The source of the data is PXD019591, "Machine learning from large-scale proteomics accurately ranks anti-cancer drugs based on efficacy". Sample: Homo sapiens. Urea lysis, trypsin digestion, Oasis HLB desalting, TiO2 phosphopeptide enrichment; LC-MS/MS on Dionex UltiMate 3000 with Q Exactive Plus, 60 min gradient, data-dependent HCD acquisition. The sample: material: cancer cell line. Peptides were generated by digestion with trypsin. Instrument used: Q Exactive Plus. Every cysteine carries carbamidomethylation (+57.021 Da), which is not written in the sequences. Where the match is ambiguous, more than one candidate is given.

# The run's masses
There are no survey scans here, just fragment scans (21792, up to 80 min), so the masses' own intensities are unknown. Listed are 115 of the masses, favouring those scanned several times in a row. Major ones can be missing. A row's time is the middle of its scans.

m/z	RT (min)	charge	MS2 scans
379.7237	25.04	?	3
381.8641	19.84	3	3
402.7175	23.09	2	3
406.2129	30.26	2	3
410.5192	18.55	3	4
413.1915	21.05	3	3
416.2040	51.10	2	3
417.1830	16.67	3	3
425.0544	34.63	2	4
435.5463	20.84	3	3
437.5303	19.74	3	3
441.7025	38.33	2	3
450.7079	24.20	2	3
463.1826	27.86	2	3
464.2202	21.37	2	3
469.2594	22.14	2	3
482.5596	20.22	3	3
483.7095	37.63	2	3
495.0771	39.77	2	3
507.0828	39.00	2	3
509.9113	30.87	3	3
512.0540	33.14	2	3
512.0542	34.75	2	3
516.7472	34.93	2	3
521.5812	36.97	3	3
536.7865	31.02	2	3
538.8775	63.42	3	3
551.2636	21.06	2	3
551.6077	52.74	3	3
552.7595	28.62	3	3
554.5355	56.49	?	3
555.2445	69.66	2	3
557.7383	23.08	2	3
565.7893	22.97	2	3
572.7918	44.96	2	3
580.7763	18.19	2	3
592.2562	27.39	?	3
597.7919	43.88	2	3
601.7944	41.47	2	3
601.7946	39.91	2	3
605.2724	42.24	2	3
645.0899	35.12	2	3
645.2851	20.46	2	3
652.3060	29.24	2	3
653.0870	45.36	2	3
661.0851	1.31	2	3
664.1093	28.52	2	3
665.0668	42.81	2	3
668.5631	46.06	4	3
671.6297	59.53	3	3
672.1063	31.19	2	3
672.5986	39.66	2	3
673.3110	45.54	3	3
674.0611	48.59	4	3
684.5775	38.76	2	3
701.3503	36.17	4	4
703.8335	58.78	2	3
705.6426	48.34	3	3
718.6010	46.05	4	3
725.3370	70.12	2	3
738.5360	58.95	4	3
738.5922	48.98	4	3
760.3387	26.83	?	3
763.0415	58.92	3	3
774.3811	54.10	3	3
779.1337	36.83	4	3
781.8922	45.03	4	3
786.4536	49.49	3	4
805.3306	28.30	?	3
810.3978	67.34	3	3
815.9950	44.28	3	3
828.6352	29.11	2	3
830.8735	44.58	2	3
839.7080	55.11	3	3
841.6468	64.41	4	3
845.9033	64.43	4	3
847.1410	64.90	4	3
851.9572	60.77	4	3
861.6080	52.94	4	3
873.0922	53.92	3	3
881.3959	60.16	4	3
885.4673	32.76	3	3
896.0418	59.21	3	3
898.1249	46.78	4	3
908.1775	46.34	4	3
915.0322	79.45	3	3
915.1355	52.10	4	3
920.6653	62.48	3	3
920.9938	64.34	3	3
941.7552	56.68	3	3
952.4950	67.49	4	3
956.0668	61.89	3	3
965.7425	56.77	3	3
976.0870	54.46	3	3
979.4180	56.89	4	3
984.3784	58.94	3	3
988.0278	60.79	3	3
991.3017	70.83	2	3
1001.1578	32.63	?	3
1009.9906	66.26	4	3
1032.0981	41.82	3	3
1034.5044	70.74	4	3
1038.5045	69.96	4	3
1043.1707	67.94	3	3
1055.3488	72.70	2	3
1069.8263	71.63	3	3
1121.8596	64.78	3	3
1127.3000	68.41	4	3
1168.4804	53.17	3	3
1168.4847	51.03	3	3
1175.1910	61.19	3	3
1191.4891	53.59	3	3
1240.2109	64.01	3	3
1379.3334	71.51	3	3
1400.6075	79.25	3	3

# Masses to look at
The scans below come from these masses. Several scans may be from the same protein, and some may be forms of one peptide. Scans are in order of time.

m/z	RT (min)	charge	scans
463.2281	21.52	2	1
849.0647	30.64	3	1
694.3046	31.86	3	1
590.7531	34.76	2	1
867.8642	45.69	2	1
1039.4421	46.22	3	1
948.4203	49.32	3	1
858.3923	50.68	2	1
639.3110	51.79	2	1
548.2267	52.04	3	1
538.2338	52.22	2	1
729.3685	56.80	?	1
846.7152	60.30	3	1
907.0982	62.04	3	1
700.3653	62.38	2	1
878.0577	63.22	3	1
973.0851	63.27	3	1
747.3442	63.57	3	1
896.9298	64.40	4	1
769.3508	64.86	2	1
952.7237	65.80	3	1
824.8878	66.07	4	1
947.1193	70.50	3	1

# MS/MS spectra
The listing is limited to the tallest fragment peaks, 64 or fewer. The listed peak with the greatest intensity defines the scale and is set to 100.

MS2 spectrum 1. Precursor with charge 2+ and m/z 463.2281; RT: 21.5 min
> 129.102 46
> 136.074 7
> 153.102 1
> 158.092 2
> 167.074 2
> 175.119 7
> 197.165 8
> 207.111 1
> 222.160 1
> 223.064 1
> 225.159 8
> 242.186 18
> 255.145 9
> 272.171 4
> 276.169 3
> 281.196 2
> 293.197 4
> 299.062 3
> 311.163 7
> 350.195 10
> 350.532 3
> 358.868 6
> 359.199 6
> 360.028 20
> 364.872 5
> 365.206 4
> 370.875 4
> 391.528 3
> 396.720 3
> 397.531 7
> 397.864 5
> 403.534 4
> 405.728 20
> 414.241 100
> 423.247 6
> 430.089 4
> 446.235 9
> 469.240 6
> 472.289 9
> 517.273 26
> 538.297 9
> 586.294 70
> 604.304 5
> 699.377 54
Identified fragments: 175.119 y1, 272.171 y2, 359.199 y3, 446.235 y4, 517.273 y5, 242.186 b2, 158.092 y1-NH3, 255.145 y2-NH3, 586.294 y6-H3PO4, 699.377 y7-H3PO4, 350.195 y7-H3PO4^2, 225.159 b2-NH3, 414.241 precursor-H3PO4^2
Putative peptide: KLS[Phospho]ASSPR
Estimated confidence: 99%
Protein: Zinc finger MYND domain-containing protein 11 (ZMYND11, Q15326)

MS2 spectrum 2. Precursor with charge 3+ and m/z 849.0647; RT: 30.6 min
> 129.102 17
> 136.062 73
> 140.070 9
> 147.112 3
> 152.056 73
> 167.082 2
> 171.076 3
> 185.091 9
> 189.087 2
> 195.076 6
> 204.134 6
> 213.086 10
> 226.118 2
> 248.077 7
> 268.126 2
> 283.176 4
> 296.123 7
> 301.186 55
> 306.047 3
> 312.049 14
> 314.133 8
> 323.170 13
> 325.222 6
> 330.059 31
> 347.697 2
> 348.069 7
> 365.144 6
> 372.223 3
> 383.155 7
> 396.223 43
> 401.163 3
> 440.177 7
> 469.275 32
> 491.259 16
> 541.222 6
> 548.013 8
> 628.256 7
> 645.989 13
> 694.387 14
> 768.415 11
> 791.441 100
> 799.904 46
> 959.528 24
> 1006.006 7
Identified fragments: 147.112 y1, 204.134 y2, 301.186 y3, 372.223 y4, 469.275 y5, 694.387 y7, 347.697 y7^2, 791.441 y8, 396.223 y8^2, 959.528 y10, 129.102 y1-H2O, 283.176 y3-H2O, 213.086 b2-H2O, 314.133 b3-H2O, 401.163 b4-H2O, 171.076 int TS-H2O, 189.087 int TS, 226.118 int PQ, 323.170 int PPQ, 325.222 int PVK, 491.259 int PAPPQ
Putative peptide: ETTSGTSTEPVKNSS[Phospho]PAPPQPAPGK
Estimated confidence: 60%
Alternative assignments: ETTSGTSTEPVKNS[Phospho]SPAPPQPAPGK (prob. 15%)
Same sequence; the site is what is uncertain.
Protein: Cyclin-dependent kinase 12 (CDK12, Q9NYV4), if the peptide is right

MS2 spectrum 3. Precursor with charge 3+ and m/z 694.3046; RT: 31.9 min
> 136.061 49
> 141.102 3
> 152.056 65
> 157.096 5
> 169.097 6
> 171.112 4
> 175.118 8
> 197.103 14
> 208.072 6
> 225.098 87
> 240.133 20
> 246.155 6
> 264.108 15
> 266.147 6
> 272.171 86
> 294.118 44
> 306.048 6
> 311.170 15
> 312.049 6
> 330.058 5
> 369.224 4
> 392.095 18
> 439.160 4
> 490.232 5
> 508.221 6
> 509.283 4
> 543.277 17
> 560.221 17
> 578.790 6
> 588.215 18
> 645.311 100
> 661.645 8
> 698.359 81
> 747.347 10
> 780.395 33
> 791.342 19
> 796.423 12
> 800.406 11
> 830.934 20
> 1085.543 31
Identified fragments: 175.118 y1, 272.171 y2, 791.342 y7, 508.221 y9^2, 747.347 y15^2, 225.098 b2, 392.095 b3, 588.215 b5, 509.283 y5-H3PO4, 780.395 y8-H3PO4, 1085.543 y11-H3PO4, 543.277 y11-H3PO4^2, 578.790 y12-H3PO4^2, 698.359 y15-H3PO4^2, 796.423 y17-H3PO4^2, 294.118 b3-H3PO4, 800.406 b9-H3PO4, 197.103 a2, 560.221 a5, 661.645 precursor-H3PO4^3, 141.102 int PA-CO, 169.097 int PA, 240.133 int PAA, 311.170 int PAAA
Putative peptide: SHS[Phospho]PVPAAAPAHSPSPAS[Phospho]PR
Estimated confidence: 90%
Alternative assignments: SHS[Phospho]PVPAAAPAHSPS[Phospho]PASPR (prob. 5%)
Same sequence; the site is what is uncertain.
Protein: Kinesin-like protein KIF26B (KIF26B, Q2KJY2)

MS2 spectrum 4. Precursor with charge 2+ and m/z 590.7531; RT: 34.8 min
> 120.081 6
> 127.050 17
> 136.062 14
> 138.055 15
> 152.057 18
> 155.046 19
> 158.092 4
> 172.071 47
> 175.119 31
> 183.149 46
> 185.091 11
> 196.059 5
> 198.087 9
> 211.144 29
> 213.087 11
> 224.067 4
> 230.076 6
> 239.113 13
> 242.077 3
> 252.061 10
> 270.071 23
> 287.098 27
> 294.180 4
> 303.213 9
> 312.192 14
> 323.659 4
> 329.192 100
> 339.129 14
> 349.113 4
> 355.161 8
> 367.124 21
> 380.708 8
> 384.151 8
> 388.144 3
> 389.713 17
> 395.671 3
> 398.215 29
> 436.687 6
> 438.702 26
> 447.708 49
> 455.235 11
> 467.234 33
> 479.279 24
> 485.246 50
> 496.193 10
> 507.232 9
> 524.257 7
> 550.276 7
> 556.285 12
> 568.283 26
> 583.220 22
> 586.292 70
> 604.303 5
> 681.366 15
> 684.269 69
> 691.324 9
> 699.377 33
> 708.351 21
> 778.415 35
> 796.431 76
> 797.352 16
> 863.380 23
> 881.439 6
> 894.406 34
Identified fragments: 175.119 y1, 329.192 y3, 496.193 y4, 583.220 y5, 684.269 y6, 797.352 y7, 894.406 y8, 447.708 y8^2, 172.071 b2, 287.098 b3, 384.151 b4, 158.092 y1-NH3, 398.215 y4-H3PO4, 485.246 y5-H3PO4, 586.292 y6-H3PO4, 699.377 y7-H3PO4, 796.431 y8-H3PO4, 438.702 y8-H2O^2, 155.046 b2-NH3, 270.071 b3-NH3, 367.124 b4-NH3, 183.149 int PL-CO, 185.091 int DP-CO, 211.144 int PL, 213.087 int DP, 230.076 int ND, 294.180 int PLT-H2O, 312.192 int PLT
Putative peptide: GNDPLTSS[Phospho]PGR
Estimated confidence: 99%
Protein: DNA replication licensing factor MCM2 (MCM2, P49736)

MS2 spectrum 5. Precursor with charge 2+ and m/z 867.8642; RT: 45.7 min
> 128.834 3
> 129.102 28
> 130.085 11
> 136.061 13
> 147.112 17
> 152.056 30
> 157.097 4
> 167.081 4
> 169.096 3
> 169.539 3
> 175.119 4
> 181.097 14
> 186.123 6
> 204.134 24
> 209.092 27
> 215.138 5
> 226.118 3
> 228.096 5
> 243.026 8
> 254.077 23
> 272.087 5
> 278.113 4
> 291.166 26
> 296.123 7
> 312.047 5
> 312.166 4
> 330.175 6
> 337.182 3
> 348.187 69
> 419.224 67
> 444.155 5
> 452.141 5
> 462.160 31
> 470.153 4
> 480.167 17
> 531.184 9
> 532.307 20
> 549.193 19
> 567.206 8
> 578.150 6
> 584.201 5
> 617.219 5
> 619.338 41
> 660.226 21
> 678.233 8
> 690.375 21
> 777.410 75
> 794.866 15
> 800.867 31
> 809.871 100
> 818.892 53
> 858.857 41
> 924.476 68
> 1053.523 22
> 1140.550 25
Identified fragments: 147.112 y1, 204.134 y2, 291.166 y3, 348.187 y4, 419.224 y5, 532.307 y6, 619.338 y7, 690.375 y8, 777.410 y9, 924.476 y10, 1053.523 y11, 1140.550 y12, 226.118 b2, 129.102 y1-H2O, 130.085 y1-NH3, 186.123 y2-H2O, 330.175 y4-H2O, 337.182 y8-NH3^2, 209.092 b2-NH3, 296.123 b3-NH3, 578.150 b5-NH3, 858.857 precursor-H2O^2
Putative peptide: QPSS[Phospho]DSEFSASLAGSGK
Estimated confidence: 75%
Alternative assignments: QPS[Phospho]SDSEFSASLAGSGK (prob. 20%)
Same sequence; the site is what is uncertain.
Protein: Serine/threonine-protein kinase WNK3 (WNK3, Q9BYP7)

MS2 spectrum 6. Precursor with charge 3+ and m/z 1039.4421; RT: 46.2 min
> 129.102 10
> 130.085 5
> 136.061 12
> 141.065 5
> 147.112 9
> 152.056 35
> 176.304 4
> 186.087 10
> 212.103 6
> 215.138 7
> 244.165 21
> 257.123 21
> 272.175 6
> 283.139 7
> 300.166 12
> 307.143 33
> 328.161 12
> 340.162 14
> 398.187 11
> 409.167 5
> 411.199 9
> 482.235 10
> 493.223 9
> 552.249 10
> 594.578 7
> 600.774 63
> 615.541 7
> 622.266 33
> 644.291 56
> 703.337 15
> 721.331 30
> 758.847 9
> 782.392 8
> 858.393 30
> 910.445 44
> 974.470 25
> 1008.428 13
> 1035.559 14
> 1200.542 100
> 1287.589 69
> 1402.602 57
Identified fragments: 147.112 y1, 307.143 y2, 493.223 y3, 622.266 y4, 721.331 y5, 858.393 y6, 552.249 y9^2, 1200.542 y10, 600.774 y10^2, 1287.589 y11, 644.291 y11^2, 1402.602 y12, 257.123 b4, 328.161 b5, 1008.428 b11, 129.102 y1-H2O, 130.085 y1-NH3, 411.199 b6-H2O, 482.235 b7-H2O, 782.392 b10-H3PO4, 910.445 b11-H3PO4, 300.166 a5, 186.087 int AGG, 215.138 int TL
Putative peptide: AAGGATAGS[Phospho]RQPS[Phospho]VETLDSPTGSHVEWCK
Estimated confidence: 50%
Alternative assignments: AAGGAT[Phospho]AGSRQPS[Phospho]VETLDSPTGSHVEWCK (prob. 20%); AAGGATAGS[Phospho]RQPSVET[Phospho]LDSPTGSHVEWCK (prob. 20%); AAGGAT[Phospho]AGSRQPSVET[Phospho]LDSPTGSHVEWCK (prob. 5%)
Same sequence; the site is what is uncertain.
Protein: Phosphatidylinositol-3-phosphate phosphatase MTMR1 (MTMR1, Q13613)

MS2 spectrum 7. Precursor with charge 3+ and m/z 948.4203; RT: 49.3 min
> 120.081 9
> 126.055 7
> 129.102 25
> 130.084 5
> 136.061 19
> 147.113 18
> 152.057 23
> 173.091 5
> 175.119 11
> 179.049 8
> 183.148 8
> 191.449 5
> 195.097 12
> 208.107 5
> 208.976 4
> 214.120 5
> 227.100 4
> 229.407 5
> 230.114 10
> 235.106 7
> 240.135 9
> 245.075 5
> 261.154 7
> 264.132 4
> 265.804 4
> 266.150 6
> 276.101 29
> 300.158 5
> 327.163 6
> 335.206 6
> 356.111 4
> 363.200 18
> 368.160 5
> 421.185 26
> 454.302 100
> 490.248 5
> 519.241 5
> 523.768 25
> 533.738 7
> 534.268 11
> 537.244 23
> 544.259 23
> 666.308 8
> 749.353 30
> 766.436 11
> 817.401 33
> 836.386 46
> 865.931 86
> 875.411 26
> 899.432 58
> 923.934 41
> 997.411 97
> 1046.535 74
Identified fragments: 147.113 y1, 261.154 y3, 421.185 y4, 534.268 y5, 749.353 y8, 836.386 y9, 1046.535 y11, 523.768 y11^2, 875.411 y18^2, 923.934 y19^2, 537.244 b6, 997.411 b10, 129.102 y1-H2O, 130.084 y1-NH3, 519.241 b6-H2O, 899.432 b10-H3PO4, 266.150 int PPA, 363.200 int PPPA
Putative peptide: GGPTSHPS[Phospho]PVPPPASS[Phospho]PSPLSGSALCGGK
Estimated confidence: 50%
Alternative assignments: GGPTSHPS[Phospho]PVPPPASSPS[Phospho]PLSGSALCGGK (prob. 25%); GGPTSHPS[Phospho]PVPPPAS[Phospho]SPSPLSGSALCGGK (prob. 15%)
Same sequence; the site is what is uncertain.
Protein: Transcription initiation factor TFIID subunit 6 (TAF6, P49848)

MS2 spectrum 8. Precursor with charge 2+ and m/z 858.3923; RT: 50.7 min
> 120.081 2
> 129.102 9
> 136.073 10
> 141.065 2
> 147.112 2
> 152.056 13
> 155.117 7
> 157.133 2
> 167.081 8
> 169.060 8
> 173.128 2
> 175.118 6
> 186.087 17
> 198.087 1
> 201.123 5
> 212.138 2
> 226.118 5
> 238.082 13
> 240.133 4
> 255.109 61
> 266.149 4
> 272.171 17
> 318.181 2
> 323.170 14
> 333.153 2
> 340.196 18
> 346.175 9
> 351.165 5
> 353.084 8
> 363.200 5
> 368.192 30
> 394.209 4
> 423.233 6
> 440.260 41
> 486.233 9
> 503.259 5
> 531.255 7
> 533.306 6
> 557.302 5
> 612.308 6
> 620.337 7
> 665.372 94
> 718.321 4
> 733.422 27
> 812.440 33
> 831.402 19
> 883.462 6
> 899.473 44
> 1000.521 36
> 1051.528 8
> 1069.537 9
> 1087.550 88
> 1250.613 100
Identified fragments: 175.118 y1, 272.171 y2, 440.260 y4, 665.372 y6, 812.440 y7, 899.473 y8, 1000.521 y9, 1087.550 y10, 1250.613 y11, 186.087 b2, 353.084 b3, 423.233 y4-NH3, 1069.537 y10-H2O, 169.060 b2-NH3, 255.109 b3-H3PO4, 368.192 b4-H3PO4, 531.255 b5-H3PO4, 226.118 int PQ, 266.149 int PAP, 323.170 int PQP, 394.209 int PQPA, 120.081 imm. F
Putative peptide: GQS[Phospho]IYSTSFPQPAPR
Estimated confidence: 99%
Protein: Isoform 2 of Transmembrane and immunoglobulin domain-containing protein 2 (TMIGD2, Q96BF3-2) (or a close relative)

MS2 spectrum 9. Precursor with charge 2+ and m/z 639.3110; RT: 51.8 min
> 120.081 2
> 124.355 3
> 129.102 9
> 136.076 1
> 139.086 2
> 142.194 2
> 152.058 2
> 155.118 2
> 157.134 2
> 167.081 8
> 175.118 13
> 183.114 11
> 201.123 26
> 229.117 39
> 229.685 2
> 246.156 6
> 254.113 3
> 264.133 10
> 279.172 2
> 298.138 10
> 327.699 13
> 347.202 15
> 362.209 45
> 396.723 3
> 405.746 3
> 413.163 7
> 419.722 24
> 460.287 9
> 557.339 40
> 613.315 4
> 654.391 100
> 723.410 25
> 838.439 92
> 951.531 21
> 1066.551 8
Identified fragments: 175.118 y1, 246.156 y2, 347.202 y3, 460.287 y4, 557.339 y5, 279.172 y5^2, 654.391 y6, 327.699 y6^2, 229.117 b2, 723.410 y7-H3PO4, 362.209 y7-H3PO4^2, 838.439 y8-H3PO4, 419.722 y8-H3PO4^2, 951.531 y9-H3PO4, 1066.551 y10-H3PO4, 201.123 a2
Putative peptide: LDIDS[Phospho]PPITAR
Estimated confidence: 99%
Protein: Pyruvate kinase PKM (PKM, P14618)

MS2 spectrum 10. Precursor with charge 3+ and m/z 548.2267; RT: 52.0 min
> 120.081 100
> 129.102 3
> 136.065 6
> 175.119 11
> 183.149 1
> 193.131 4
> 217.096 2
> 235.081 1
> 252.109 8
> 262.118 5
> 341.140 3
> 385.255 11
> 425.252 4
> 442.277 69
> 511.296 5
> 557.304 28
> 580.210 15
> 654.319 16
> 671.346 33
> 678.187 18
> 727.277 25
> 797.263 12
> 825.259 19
Identified fragments: nothing assigned
Putative peptide: no reliable match

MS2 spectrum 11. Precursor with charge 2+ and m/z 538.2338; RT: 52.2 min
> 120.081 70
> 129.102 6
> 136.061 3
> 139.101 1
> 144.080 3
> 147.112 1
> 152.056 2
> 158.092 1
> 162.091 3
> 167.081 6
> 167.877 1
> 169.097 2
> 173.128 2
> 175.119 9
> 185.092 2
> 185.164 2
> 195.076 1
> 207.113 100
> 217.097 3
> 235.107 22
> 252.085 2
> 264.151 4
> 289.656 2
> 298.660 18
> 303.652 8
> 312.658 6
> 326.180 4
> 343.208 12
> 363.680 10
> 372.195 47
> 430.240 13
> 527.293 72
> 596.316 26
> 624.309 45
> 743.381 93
Identified fragments: 175.119 y1, 343.208 y3, 430.240 y4, 527.293 y5, 264.151 y5^2, 235.107 b2, 158.092 y1-NH3, 326.180 y3-NH3, 596.316 y6-H3PO4, 298.660 y6-H3PO4^2, 743.381 y7-H3PO4, 372.195 y7-H3PO4^2, 217.097 b2-H2O, 207.113 a2, 167.081 int PS-H2O, 169.097 int PA, 185.092 int PS, 120.081 imm. F
Putative peptide: SFFS[Phospho]PSPAR
Estimated confidence: 99%
Protein: Uracil-DNA glycosylase (UNG, P13051)

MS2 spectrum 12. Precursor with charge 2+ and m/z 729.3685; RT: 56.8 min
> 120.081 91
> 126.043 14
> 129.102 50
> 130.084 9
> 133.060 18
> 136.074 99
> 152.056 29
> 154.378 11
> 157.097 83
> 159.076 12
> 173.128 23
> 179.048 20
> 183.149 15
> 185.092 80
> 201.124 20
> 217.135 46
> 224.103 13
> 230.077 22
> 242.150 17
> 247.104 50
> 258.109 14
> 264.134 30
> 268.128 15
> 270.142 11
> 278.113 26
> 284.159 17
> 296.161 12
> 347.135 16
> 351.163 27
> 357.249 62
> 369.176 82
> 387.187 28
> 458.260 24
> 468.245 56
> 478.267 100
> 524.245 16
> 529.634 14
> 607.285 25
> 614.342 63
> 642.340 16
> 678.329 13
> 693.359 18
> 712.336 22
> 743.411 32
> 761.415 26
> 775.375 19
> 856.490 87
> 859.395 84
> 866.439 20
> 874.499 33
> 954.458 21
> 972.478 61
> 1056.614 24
Identified fragments: 357.249 y3, 524.245 y4, 859.395 y7, 972.478 y8, 185.092 b2, 387.187 b4, 129.102 y1-H2O, 130.084 y1-NH3, 761.415 y7-H3PO4, 874.499 y8-H3PO4, 268.128 b3-H2O, 369.176 b4-H2O, 468.245 b5-H2O, 157.097 a2, 173.128 int TV-CO, 201.124 int TV, 120.081 imm. F
Putative peptide: SPTTVLFTSS[Phospho]PIK
Estimated confidence: 90%
Protein: DNA-binding protein RFX7 (RFX7, Q2KHR2)

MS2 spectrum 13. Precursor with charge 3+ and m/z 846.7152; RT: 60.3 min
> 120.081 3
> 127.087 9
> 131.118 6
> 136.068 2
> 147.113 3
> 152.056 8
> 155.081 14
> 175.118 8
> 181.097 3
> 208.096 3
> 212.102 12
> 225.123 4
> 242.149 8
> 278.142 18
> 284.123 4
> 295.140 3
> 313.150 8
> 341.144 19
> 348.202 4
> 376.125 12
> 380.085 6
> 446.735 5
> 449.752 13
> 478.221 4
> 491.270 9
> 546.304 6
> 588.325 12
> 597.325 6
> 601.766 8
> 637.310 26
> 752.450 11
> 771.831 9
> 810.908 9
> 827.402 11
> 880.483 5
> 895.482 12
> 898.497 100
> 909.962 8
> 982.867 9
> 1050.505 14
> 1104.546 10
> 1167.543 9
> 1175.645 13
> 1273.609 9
Identified fragments: 175.118 y1, 478.221 y4, 898.497 y8, 449.752 y8^2, 1273.609 y11, 637.310 y11^2, 810.908 y14^2, 909.962 y16^2, 155.081 b2, 212.102 b3, 341.144 b4, 880.483 y8-H2O, 491.270 y9-H3PO4^2, 1175.645 y11-H3PO4, 588.325 y11-H3PO4^2, 1050.505 y19-H3PO4^2, 1167.543 b12-H3PO4, 771.831 b15-H3PO4^2, 127.087 a2, 313.150 a4, 284.123 int PGE, 348.202 int PLH, 376.125 int PPT[Phospho], 380.085 int PDS[Phospho], 546.304 int PTPLH
Putative peptide: GPGEPDS[Phospho]PTPLHPPT[Phospho]PPILSTDR
Estimated confidence: 85%
Protein: Histone-lysine N-methyltransferase 2A (KMT2A, Q03164)

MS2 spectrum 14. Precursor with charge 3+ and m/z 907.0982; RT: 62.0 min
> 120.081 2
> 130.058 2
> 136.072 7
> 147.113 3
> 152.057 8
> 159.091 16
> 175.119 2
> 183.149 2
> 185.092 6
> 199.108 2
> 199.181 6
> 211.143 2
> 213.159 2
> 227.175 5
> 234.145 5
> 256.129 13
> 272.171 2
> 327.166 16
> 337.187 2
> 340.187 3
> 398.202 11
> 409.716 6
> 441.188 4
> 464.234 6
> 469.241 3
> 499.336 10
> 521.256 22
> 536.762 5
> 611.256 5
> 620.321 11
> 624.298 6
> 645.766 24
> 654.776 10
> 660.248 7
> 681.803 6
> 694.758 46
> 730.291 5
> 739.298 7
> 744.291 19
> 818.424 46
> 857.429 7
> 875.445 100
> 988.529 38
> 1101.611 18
Identified fragments: 147.113 y1, 234.145 y2, 464.234 y4, 521.256 y5, 620.321 y6, 818.424 y8, 409.716 y8^2, 875.445 y9, 988.529 y10, 1101.611 y11, 660.248 b12^2, 857.429 y9-H2O, 441.188 b5-H3PO4, 611.256 b12-H3PO4^2, 654.776 b13-H3PO4^2, 694.758 b13-H2O^2, 744.291 b14-H2O^2, 199.108 int PT, 199.181 int IL-CO, 213.159 int VI, 227.175 int IL, 256.129 int GPT, 159.091 imm. W
Putative peptide: AGWGS[Phospho]PCHLSGESVILLGPTVGTESK
Estimated confidence: 70%
Alternative assignments: AGWGSPCHLS[Phospho]GESVILLGPTVGTESK (prob. 15%)
Same sequence; the site is what is uncertain.
Protein: Retinoic acid-induced protein 1 (RAI1, Q7Z5J4)

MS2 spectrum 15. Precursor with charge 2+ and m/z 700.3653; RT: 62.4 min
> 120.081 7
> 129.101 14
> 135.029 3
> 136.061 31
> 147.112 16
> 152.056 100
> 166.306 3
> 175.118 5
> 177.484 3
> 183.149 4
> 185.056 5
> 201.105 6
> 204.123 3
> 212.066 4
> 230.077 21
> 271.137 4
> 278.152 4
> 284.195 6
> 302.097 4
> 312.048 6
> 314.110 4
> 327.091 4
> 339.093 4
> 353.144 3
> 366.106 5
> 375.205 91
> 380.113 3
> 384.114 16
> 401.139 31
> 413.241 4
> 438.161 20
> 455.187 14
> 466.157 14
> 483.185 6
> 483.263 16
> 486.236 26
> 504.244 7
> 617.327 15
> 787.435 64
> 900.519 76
Identified fragments: 147.112 y1, 278.152 y2, 375.205 y3, 504.244 y4, 617.327 y5, 787.435 y7, 900.519 y8, 230.077 b2, 401.139 b4, 129.101 y1-H2O, 486.236 y4-H2O, 212.066 b2-H2O, 327.091 b3-NH3, 384.114 b4-NH3, 483.185 b5-NH3, 271.137 int NGV, 284.195 int IGL, 413.241 int GLLE
Putative peptide: DNNGVIGLLEPMK
Estimated confidence: 99%
Protein: Regulator of chromosome condensation (RCC1, P18754)

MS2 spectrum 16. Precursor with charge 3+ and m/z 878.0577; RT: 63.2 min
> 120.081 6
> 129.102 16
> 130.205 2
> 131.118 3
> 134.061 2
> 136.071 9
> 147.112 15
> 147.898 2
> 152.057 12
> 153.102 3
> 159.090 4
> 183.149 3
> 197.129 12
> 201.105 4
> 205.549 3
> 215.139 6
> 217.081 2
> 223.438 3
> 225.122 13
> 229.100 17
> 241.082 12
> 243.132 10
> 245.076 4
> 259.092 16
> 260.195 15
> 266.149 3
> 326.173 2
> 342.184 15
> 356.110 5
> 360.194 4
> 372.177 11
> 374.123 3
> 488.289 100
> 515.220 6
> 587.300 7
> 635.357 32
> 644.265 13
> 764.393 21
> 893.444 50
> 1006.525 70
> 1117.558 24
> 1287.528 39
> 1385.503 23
Identified fragments: 147.112 y1, 260.195 y2, 488.289 y4, 635.357 y5, 764.393 y6, 893.444 y7, 1006.525 y8, 587.300 b5, 1385.503 b11, 129.102 y1-H2O, 1117.558 y9-NH3, 515.220 b9-H3PO4^2, 1287.528 b11-H3PO4, 644.265 b11-H3PO4^2, 201.105 int PM-CO, 215.139 int EL-CO, 217.081 int SE, 225.122 int EL-H2O, 229.100 int PM, 241.082 int EE-H2O, 243.132 int EL, 245.076 int ED, 259.092 int EE, 342.184 int PML, 372.177 int EEL, 120.081 imm. F
Putative peptide: KELSEES[Phospho]EDEELQLEEFPMLK
Estimated confidence: 95%
Protein: DnaJ homolog subfamily C member 2 (DNAJC2, Q99543)

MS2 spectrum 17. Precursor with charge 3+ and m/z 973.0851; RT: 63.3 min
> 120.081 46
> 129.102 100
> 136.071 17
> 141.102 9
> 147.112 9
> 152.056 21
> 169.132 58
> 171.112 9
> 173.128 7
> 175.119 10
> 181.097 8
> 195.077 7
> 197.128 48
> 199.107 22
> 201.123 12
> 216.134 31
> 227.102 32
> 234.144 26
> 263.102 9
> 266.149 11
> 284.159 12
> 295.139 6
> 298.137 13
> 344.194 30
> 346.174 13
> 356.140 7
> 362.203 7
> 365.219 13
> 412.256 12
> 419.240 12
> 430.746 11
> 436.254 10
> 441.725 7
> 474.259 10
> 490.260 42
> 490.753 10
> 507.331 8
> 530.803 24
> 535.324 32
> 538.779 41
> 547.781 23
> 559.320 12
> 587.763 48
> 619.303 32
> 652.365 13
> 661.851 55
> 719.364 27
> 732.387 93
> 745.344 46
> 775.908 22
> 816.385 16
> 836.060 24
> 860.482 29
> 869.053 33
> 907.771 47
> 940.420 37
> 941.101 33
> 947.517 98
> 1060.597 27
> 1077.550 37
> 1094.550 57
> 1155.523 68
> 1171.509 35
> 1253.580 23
Identified fragments: 147.112 y1, 234.144 y2, 362.203 y3, 490.260 y4, 619.303 y5, 732.387 y6, 860.482 y7, 430.746 y7^2, 947.517 y8, 474.259 y8^2, 1060.597 y9, 530.803 y9^2, 661.851 y11^2, 719.364 y12^2, 775.908 y13^2, 216.134 b2, 412.256 b4, 559.320 b5, 129.102 y1-H2O, 344.194 y3-H2O, 199.107 b2-NH3, 940.420 precursor-H3PO4^3, 169.132 int PV-CO, 173.128 int IS-CO, 197.128 int PV, 201.123 int IS, 263.102 int DF, 266.149 int SPV-H2O, 284.159 int SPV, 120.081 imm. F
Putative peptide: KSPVFS[Phospho]DEDS[Phospho]DLDFDISKLEQQSK
Estimated confidence: 95%
Protein: U3 small nucleolar ribonucleoprotein protein MPP10 (MPHOSPH10, O00566)

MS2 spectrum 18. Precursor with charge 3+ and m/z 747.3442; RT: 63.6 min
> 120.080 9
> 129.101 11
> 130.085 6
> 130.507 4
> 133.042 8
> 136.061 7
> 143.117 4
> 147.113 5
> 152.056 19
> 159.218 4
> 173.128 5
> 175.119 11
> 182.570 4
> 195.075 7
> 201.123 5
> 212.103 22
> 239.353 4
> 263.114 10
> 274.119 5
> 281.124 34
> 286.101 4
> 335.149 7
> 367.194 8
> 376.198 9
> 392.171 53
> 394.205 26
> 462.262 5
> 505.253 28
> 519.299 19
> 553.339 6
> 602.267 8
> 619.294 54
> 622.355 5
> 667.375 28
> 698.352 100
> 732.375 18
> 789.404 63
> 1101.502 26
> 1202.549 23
Identified fragments: 175.119 y1, 335.149 y2, 392.171 y3, 505.253 y4, 619.294 y5, 732.375 y6, 789.404 y7, 212.103 b2, 667.375 b7, 602.267 y5-NH3, 1101.502 y10-H3PO4, 1202.549 y11-H3PO4, 195.075 b2-NH3, 281.124 b3-H2O, 394.205 b4-H2O, 173.128 int SI-CO, 201.123 int SI, 274.119 int LC, 133.042 imm. C(cam)
Putative peptide: NPSIVGVLCTDS[Phospho]QGLNLGCR
Estimated confidence: 90%
Alternative assignments: NPSIVGVLCT[Phospho]DSQGLNLGCR (prob. 5%)
Same sequence; the site is what is uncertain.
Protein: Ragulator complex protein LAMTOR5 (LAMTOR5, O43504)

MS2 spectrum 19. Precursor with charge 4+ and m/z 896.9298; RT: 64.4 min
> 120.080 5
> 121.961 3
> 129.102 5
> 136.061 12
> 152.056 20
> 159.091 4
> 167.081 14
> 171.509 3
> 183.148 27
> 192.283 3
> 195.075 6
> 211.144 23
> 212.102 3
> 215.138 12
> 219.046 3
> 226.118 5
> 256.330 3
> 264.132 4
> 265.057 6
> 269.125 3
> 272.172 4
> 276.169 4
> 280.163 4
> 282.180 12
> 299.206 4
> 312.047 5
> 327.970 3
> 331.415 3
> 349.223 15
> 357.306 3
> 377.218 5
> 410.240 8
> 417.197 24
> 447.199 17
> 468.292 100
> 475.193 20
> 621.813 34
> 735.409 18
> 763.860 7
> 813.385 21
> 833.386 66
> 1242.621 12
Identified fragments: 468.292 y4, 833.386 y7, 417.197 y7^2, 1242.621 y11, 621.813 y11^2, 276.169 y5-H3PO4^2, 735.409 y7-H3PO4, 226.118 b3-H2O, 183.148 int PL-CO, 211.144 int PL, 265.057 int PS[Phospho], 282.180 int PLA, 410.240 int PQAL, 475.193 int PS[Phospho]PL
Putative peptide: GSVPS[Phospho]PSPRPQALDATQVPS[Phospho]PLPLAQPST[Phospho]PPVR
Estimated confidence: 10%
Alternative assignments: GSVPS[Phospho]PS[Phospho]PRPQALDATQVPSPLPLAQPST[Phospho]PPVR (prob. 10%); GSVPSPS[Phospho]PRPQALDATQVPS[Phospho]PLPLAQPST[Phospho]PPVR (prob. 10%)
Same sequence; the site is what is uncertain.
Protein: Mediator of RNA polymerase II transcription subunit 26 (MED26, O95402), if the peptide is right

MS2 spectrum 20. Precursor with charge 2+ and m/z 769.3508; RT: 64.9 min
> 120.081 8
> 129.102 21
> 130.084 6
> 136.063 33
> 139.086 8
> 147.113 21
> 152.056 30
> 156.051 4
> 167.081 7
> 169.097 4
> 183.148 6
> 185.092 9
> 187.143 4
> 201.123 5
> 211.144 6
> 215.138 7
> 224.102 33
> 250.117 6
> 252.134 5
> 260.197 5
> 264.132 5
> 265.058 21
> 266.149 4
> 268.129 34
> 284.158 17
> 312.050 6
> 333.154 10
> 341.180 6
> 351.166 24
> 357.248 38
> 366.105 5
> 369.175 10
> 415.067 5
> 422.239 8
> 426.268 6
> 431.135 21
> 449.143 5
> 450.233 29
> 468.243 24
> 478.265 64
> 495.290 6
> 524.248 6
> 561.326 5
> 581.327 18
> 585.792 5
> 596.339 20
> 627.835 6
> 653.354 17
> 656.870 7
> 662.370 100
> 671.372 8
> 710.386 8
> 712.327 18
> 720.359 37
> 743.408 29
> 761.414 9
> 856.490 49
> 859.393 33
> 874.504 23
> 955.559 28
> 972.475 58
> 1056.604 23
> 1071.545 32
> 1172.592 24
Against scan 12, this peptide measures about 79.96 Da heavier. Shared peaks include that scan's y3, y4, y7 and y8. Moved by the same mass: scan 12's b2 to 265.058.
Identified fragments: 147.113 y1, 260.197 y2, 357.248 y3, 524.248 y4, 712.327 y6, 859.393 y7, 972.475 y8, 1071.545 y9, 1172.592 y10, 265.058 b2, 366.105 b3, 129.102 y1-H2O, 130.084 y1-NH3, 426.268 y4-H3PO4, 761.414 y7-H3PO4, 874.504 y8-H3PO4, 167.081 b2-H3PO4, 268.129 b3-H3PO4, 369.175 b4-H3PO4, 449.143 b4-H2O, 468.243 b5-H3PO4, 581.327 b6-H3PO4, 720.359 precursor-H3PO4^2, 120.081 imm. F
Putative peptide: S[Phospho]PTTVLFTSS[Phospho]PIK
Estimated confidence: 98%
Protein: DNA-binding protein RFX7 (RFX7, Q2KHR2)

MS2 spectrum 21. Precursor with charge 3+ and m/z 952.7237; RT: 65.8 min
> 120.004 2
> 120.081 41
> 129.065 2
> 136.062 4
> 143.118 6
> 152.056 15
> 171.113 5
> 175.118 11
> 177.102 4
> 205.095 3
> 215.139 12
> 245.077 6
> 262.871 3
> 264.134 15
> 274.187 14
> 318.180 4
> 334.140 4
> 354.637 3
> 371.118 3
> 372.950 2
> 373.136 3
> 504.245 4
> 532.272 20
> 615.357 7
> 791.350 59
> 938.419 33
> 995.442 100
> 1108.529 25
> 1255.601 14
Identified fragments: 175.118 y1, 274.187 y2, 532.272 y4, 791.350 y7, 938.419 y8, 995.442 y9, 1108.529 y10, 1255.601 y11, 171.113 b2, 318.180 b3, 504.245 b5, 143.118 a2, 177.102 int FG-CO, 205.095 int FG, 245.077 int ED, 334.140 int FGE, 373.136 int DEQ, 120.081 imm. F
Putative peptide: AVFGES[Phospho]GGGGGSGEDEQFLGFGSDEEVR
Estimated confidence: 50%
Alternative assignments: AVFGESGGGGGS[Phospho]GEDEQFLGFGSDEEVR (prob. 40%)
Same sequence; the site is what is uncertain.
Protein: Histone-lysine N-methyltransferase 2A (KMT2A, Q03164)

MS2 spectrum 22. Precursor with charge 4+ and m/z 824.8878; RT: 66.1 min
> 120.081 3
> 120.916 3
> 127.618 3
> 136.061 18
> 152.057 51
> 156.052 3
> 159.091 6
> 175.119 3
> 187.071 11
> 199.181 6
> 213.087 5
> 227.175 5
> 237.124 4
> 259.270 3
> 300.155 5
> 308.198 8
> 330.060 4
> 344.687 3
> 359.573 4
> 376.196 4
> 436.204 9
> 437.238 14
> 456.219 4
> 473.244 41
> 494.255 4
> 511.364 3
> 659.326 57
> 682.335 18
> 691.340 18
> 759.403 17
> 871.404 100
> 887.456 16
Identified fragments: 175.119 y1, 376.196 y4, 473.244 y5, 237.124 y5^2, 659.326 y6, 871.404 y8, 436.204 y8^2, 227.175 b2, 456.219 y5-NH3, 199.181 a2, 187.071 int EG, 213.087 int PD, 300.155 int LEG, 308.198 int LPP, 437.238 int PPLE, 159.091 imm. W
Putative peptide: ILPPLEGPPAQAS[Phospho]PSSTMLGEGSQPDWPGGSR
Estimated confidence: 35%
Alternative assignments: ILPPLEGPPAQASPSSTMLGEGS[Phospho]QPDWPGGSR (prob. 10%); ILPPLEGPPAQASPS[Phospho]STMLGEGSQPDWPGGSR (prob. 5%); ILPPLEGPPAQASPSS[Phospho]TMLGEGSQPDWPGGSR (prob. 5%)
Same sequence; the site is what is uncertain.
Protein: E3 ubiquitin-protein ligase Jade-2 (JADE2, Q9NQC1), if the peptide is right

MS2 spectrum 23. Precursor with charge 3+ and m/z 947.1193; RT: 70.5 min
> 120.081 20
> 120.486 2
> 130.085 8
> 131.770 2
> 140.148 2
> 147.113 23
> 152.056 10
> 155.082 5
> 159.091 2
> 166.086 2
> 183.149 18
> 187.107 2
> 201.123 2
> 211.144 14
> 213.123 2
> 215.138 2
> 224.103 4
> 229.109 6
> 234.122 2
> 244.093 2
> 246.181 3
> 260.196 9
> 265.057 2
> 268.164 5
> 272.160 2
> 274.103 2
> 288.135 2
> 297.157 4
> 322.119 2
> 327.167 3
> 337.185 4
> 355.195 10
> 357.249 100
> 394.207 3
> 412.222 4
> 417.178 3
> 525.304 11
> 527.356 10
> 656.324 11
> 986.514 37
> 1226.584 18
Identified fragments: 147.113 y1, 260.196 y2, 357.249 y3, 527.356 y5, 986.514 y9, 355.195 b4, 412.222 b5, 525.304 b6, 130.085 y1-NH3, 337.185 b4-H2O, 394.207 b5-H2O, 155.082 int PG, 183.149 int LP-CO, 187.107 int SV, 201.123 int LS, 211.144 int LP, 244.093 int NE, 268.164 int GLP, 274.103 int SEG, 120.081 imm. F
Putative peptide: SGLPGLSSVDINNFGDS[Phospho]INESEGIPLK
Estimated confidence: 30%
Alternative assignments: SGLPGLSS[Phospho]VDINNFGDSINESEGIPLK (prob. 30%); SGLPGLS[Phospho]SVDINNFGDSINESEGIPLK (prob. 25%)
Same sequence; the site is what is uncertain.
Protein: Proliferation marker protein Ki-67 (MKI67, P46013)

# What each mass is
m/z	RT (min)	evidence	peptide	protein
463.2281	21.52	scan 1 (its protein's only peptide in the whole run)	KLS[Phospho]ASSPR	ZMYND11 (rests on one peptide)
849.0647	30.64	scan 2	ETTSGTSTEPVKNSS[Phospho]PAPPQPAPGK (uncertain)	CDK12, if the peptide is right
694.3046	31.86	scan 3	SHS[Phospho]PVPAAAPAHSPSPAS[Phospho]PR (site uncertain)	KIF26B
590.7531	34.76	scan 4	GNDPLTSS[Phospho]PGR	MCM2
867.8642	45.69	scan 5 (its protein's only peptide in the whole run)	QPSS[Phospho]DSEFSASLAGSGK (site uncertain)	WNK3 (rests on one peptide)
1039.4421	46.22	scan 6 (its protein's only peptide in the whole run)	AAGGATAGS[Phospho]RQPS[Phospho]VETLDSPTGSHVEWCK (site uncertain)	MTMR1 (rests on one peptide)
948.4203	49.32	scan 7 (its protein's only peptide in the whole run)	GGPTSHPS[Phospho]PVPPPASS[Phospho]PSPLSGSALCGGK (site uncertain)	TAF6 (rests on one peptide)
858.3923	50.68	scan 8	GQS[Phospho]IYSTSFPQPAPR	TMIGD2 (or a close relative)
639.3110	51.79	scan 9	LDIDS[Phospho]PPITAR	PKM
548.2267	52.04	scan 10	not assigned	-
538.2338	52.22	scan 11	SFFS[Phospho]PSPAR	UNG
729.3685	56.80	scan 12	SPTTVLFTSS[Phospho]PIK	RFX7
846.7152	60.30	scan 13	GPGEPDS[Phospho]PTPLHPPT[Phospho]PPILSTDR	KMT2A
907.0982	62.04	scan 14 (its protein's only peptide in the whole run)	AGWGS[Phospho]PCHLSGESVILLGPTVGTESK (site uncertain)	RAI1 (rests on one peptide)
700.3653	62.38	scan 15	DNNGVIGLLEPMK	RCC1
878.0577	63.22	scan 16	KELSEES[Phospho]EDEELQLEEFPMLK	DNAJC2
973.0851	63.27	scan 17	KSPVFS[Phospho]DEDS[Phospho]DLDFDISKLEQQSK	MPHOSPH10
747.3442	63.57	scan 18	NPSIVGVLCTDS[Phospho]QGLNLGCR (site uncertain)	LAMTOR5
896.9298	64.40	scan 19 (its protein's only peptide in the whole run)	GSVPS[Phospho]PSPRPQALDATQVPS[Phospho]PLPLAQPST[Phospho]PPVR (only a guess)	MED26, if the peptide is right (rests on one peptide)
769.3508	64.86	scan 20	S[Phospho]PTTVLFTSS[Phospho]PIK	RFX7
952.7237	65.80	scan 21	AVFGES[Phospho]GGGGGSGEDEQFLGFGSDEEVR (site uncertain)	KMT2A
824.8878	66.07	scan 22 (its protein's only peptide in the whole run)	ILPPLEGPPAQAS[Phospho]PSSTMLGEGSQPDWPGGSR (only a guess)	JADE2, if the peptide is right (rests on one peptide)
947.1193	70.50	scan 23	SGLPGLSSVDINNFGDS[Phospho]INESEGIPLK (site uncertain)	MKI67

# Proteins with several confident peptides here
- Scans 13 and 21: 2 peptides of Histone-lysine N-methyltransferase 2A (KMT2A, Q03164). These scans cover residues 131-158 and 1831-1853 of its 3969 residues.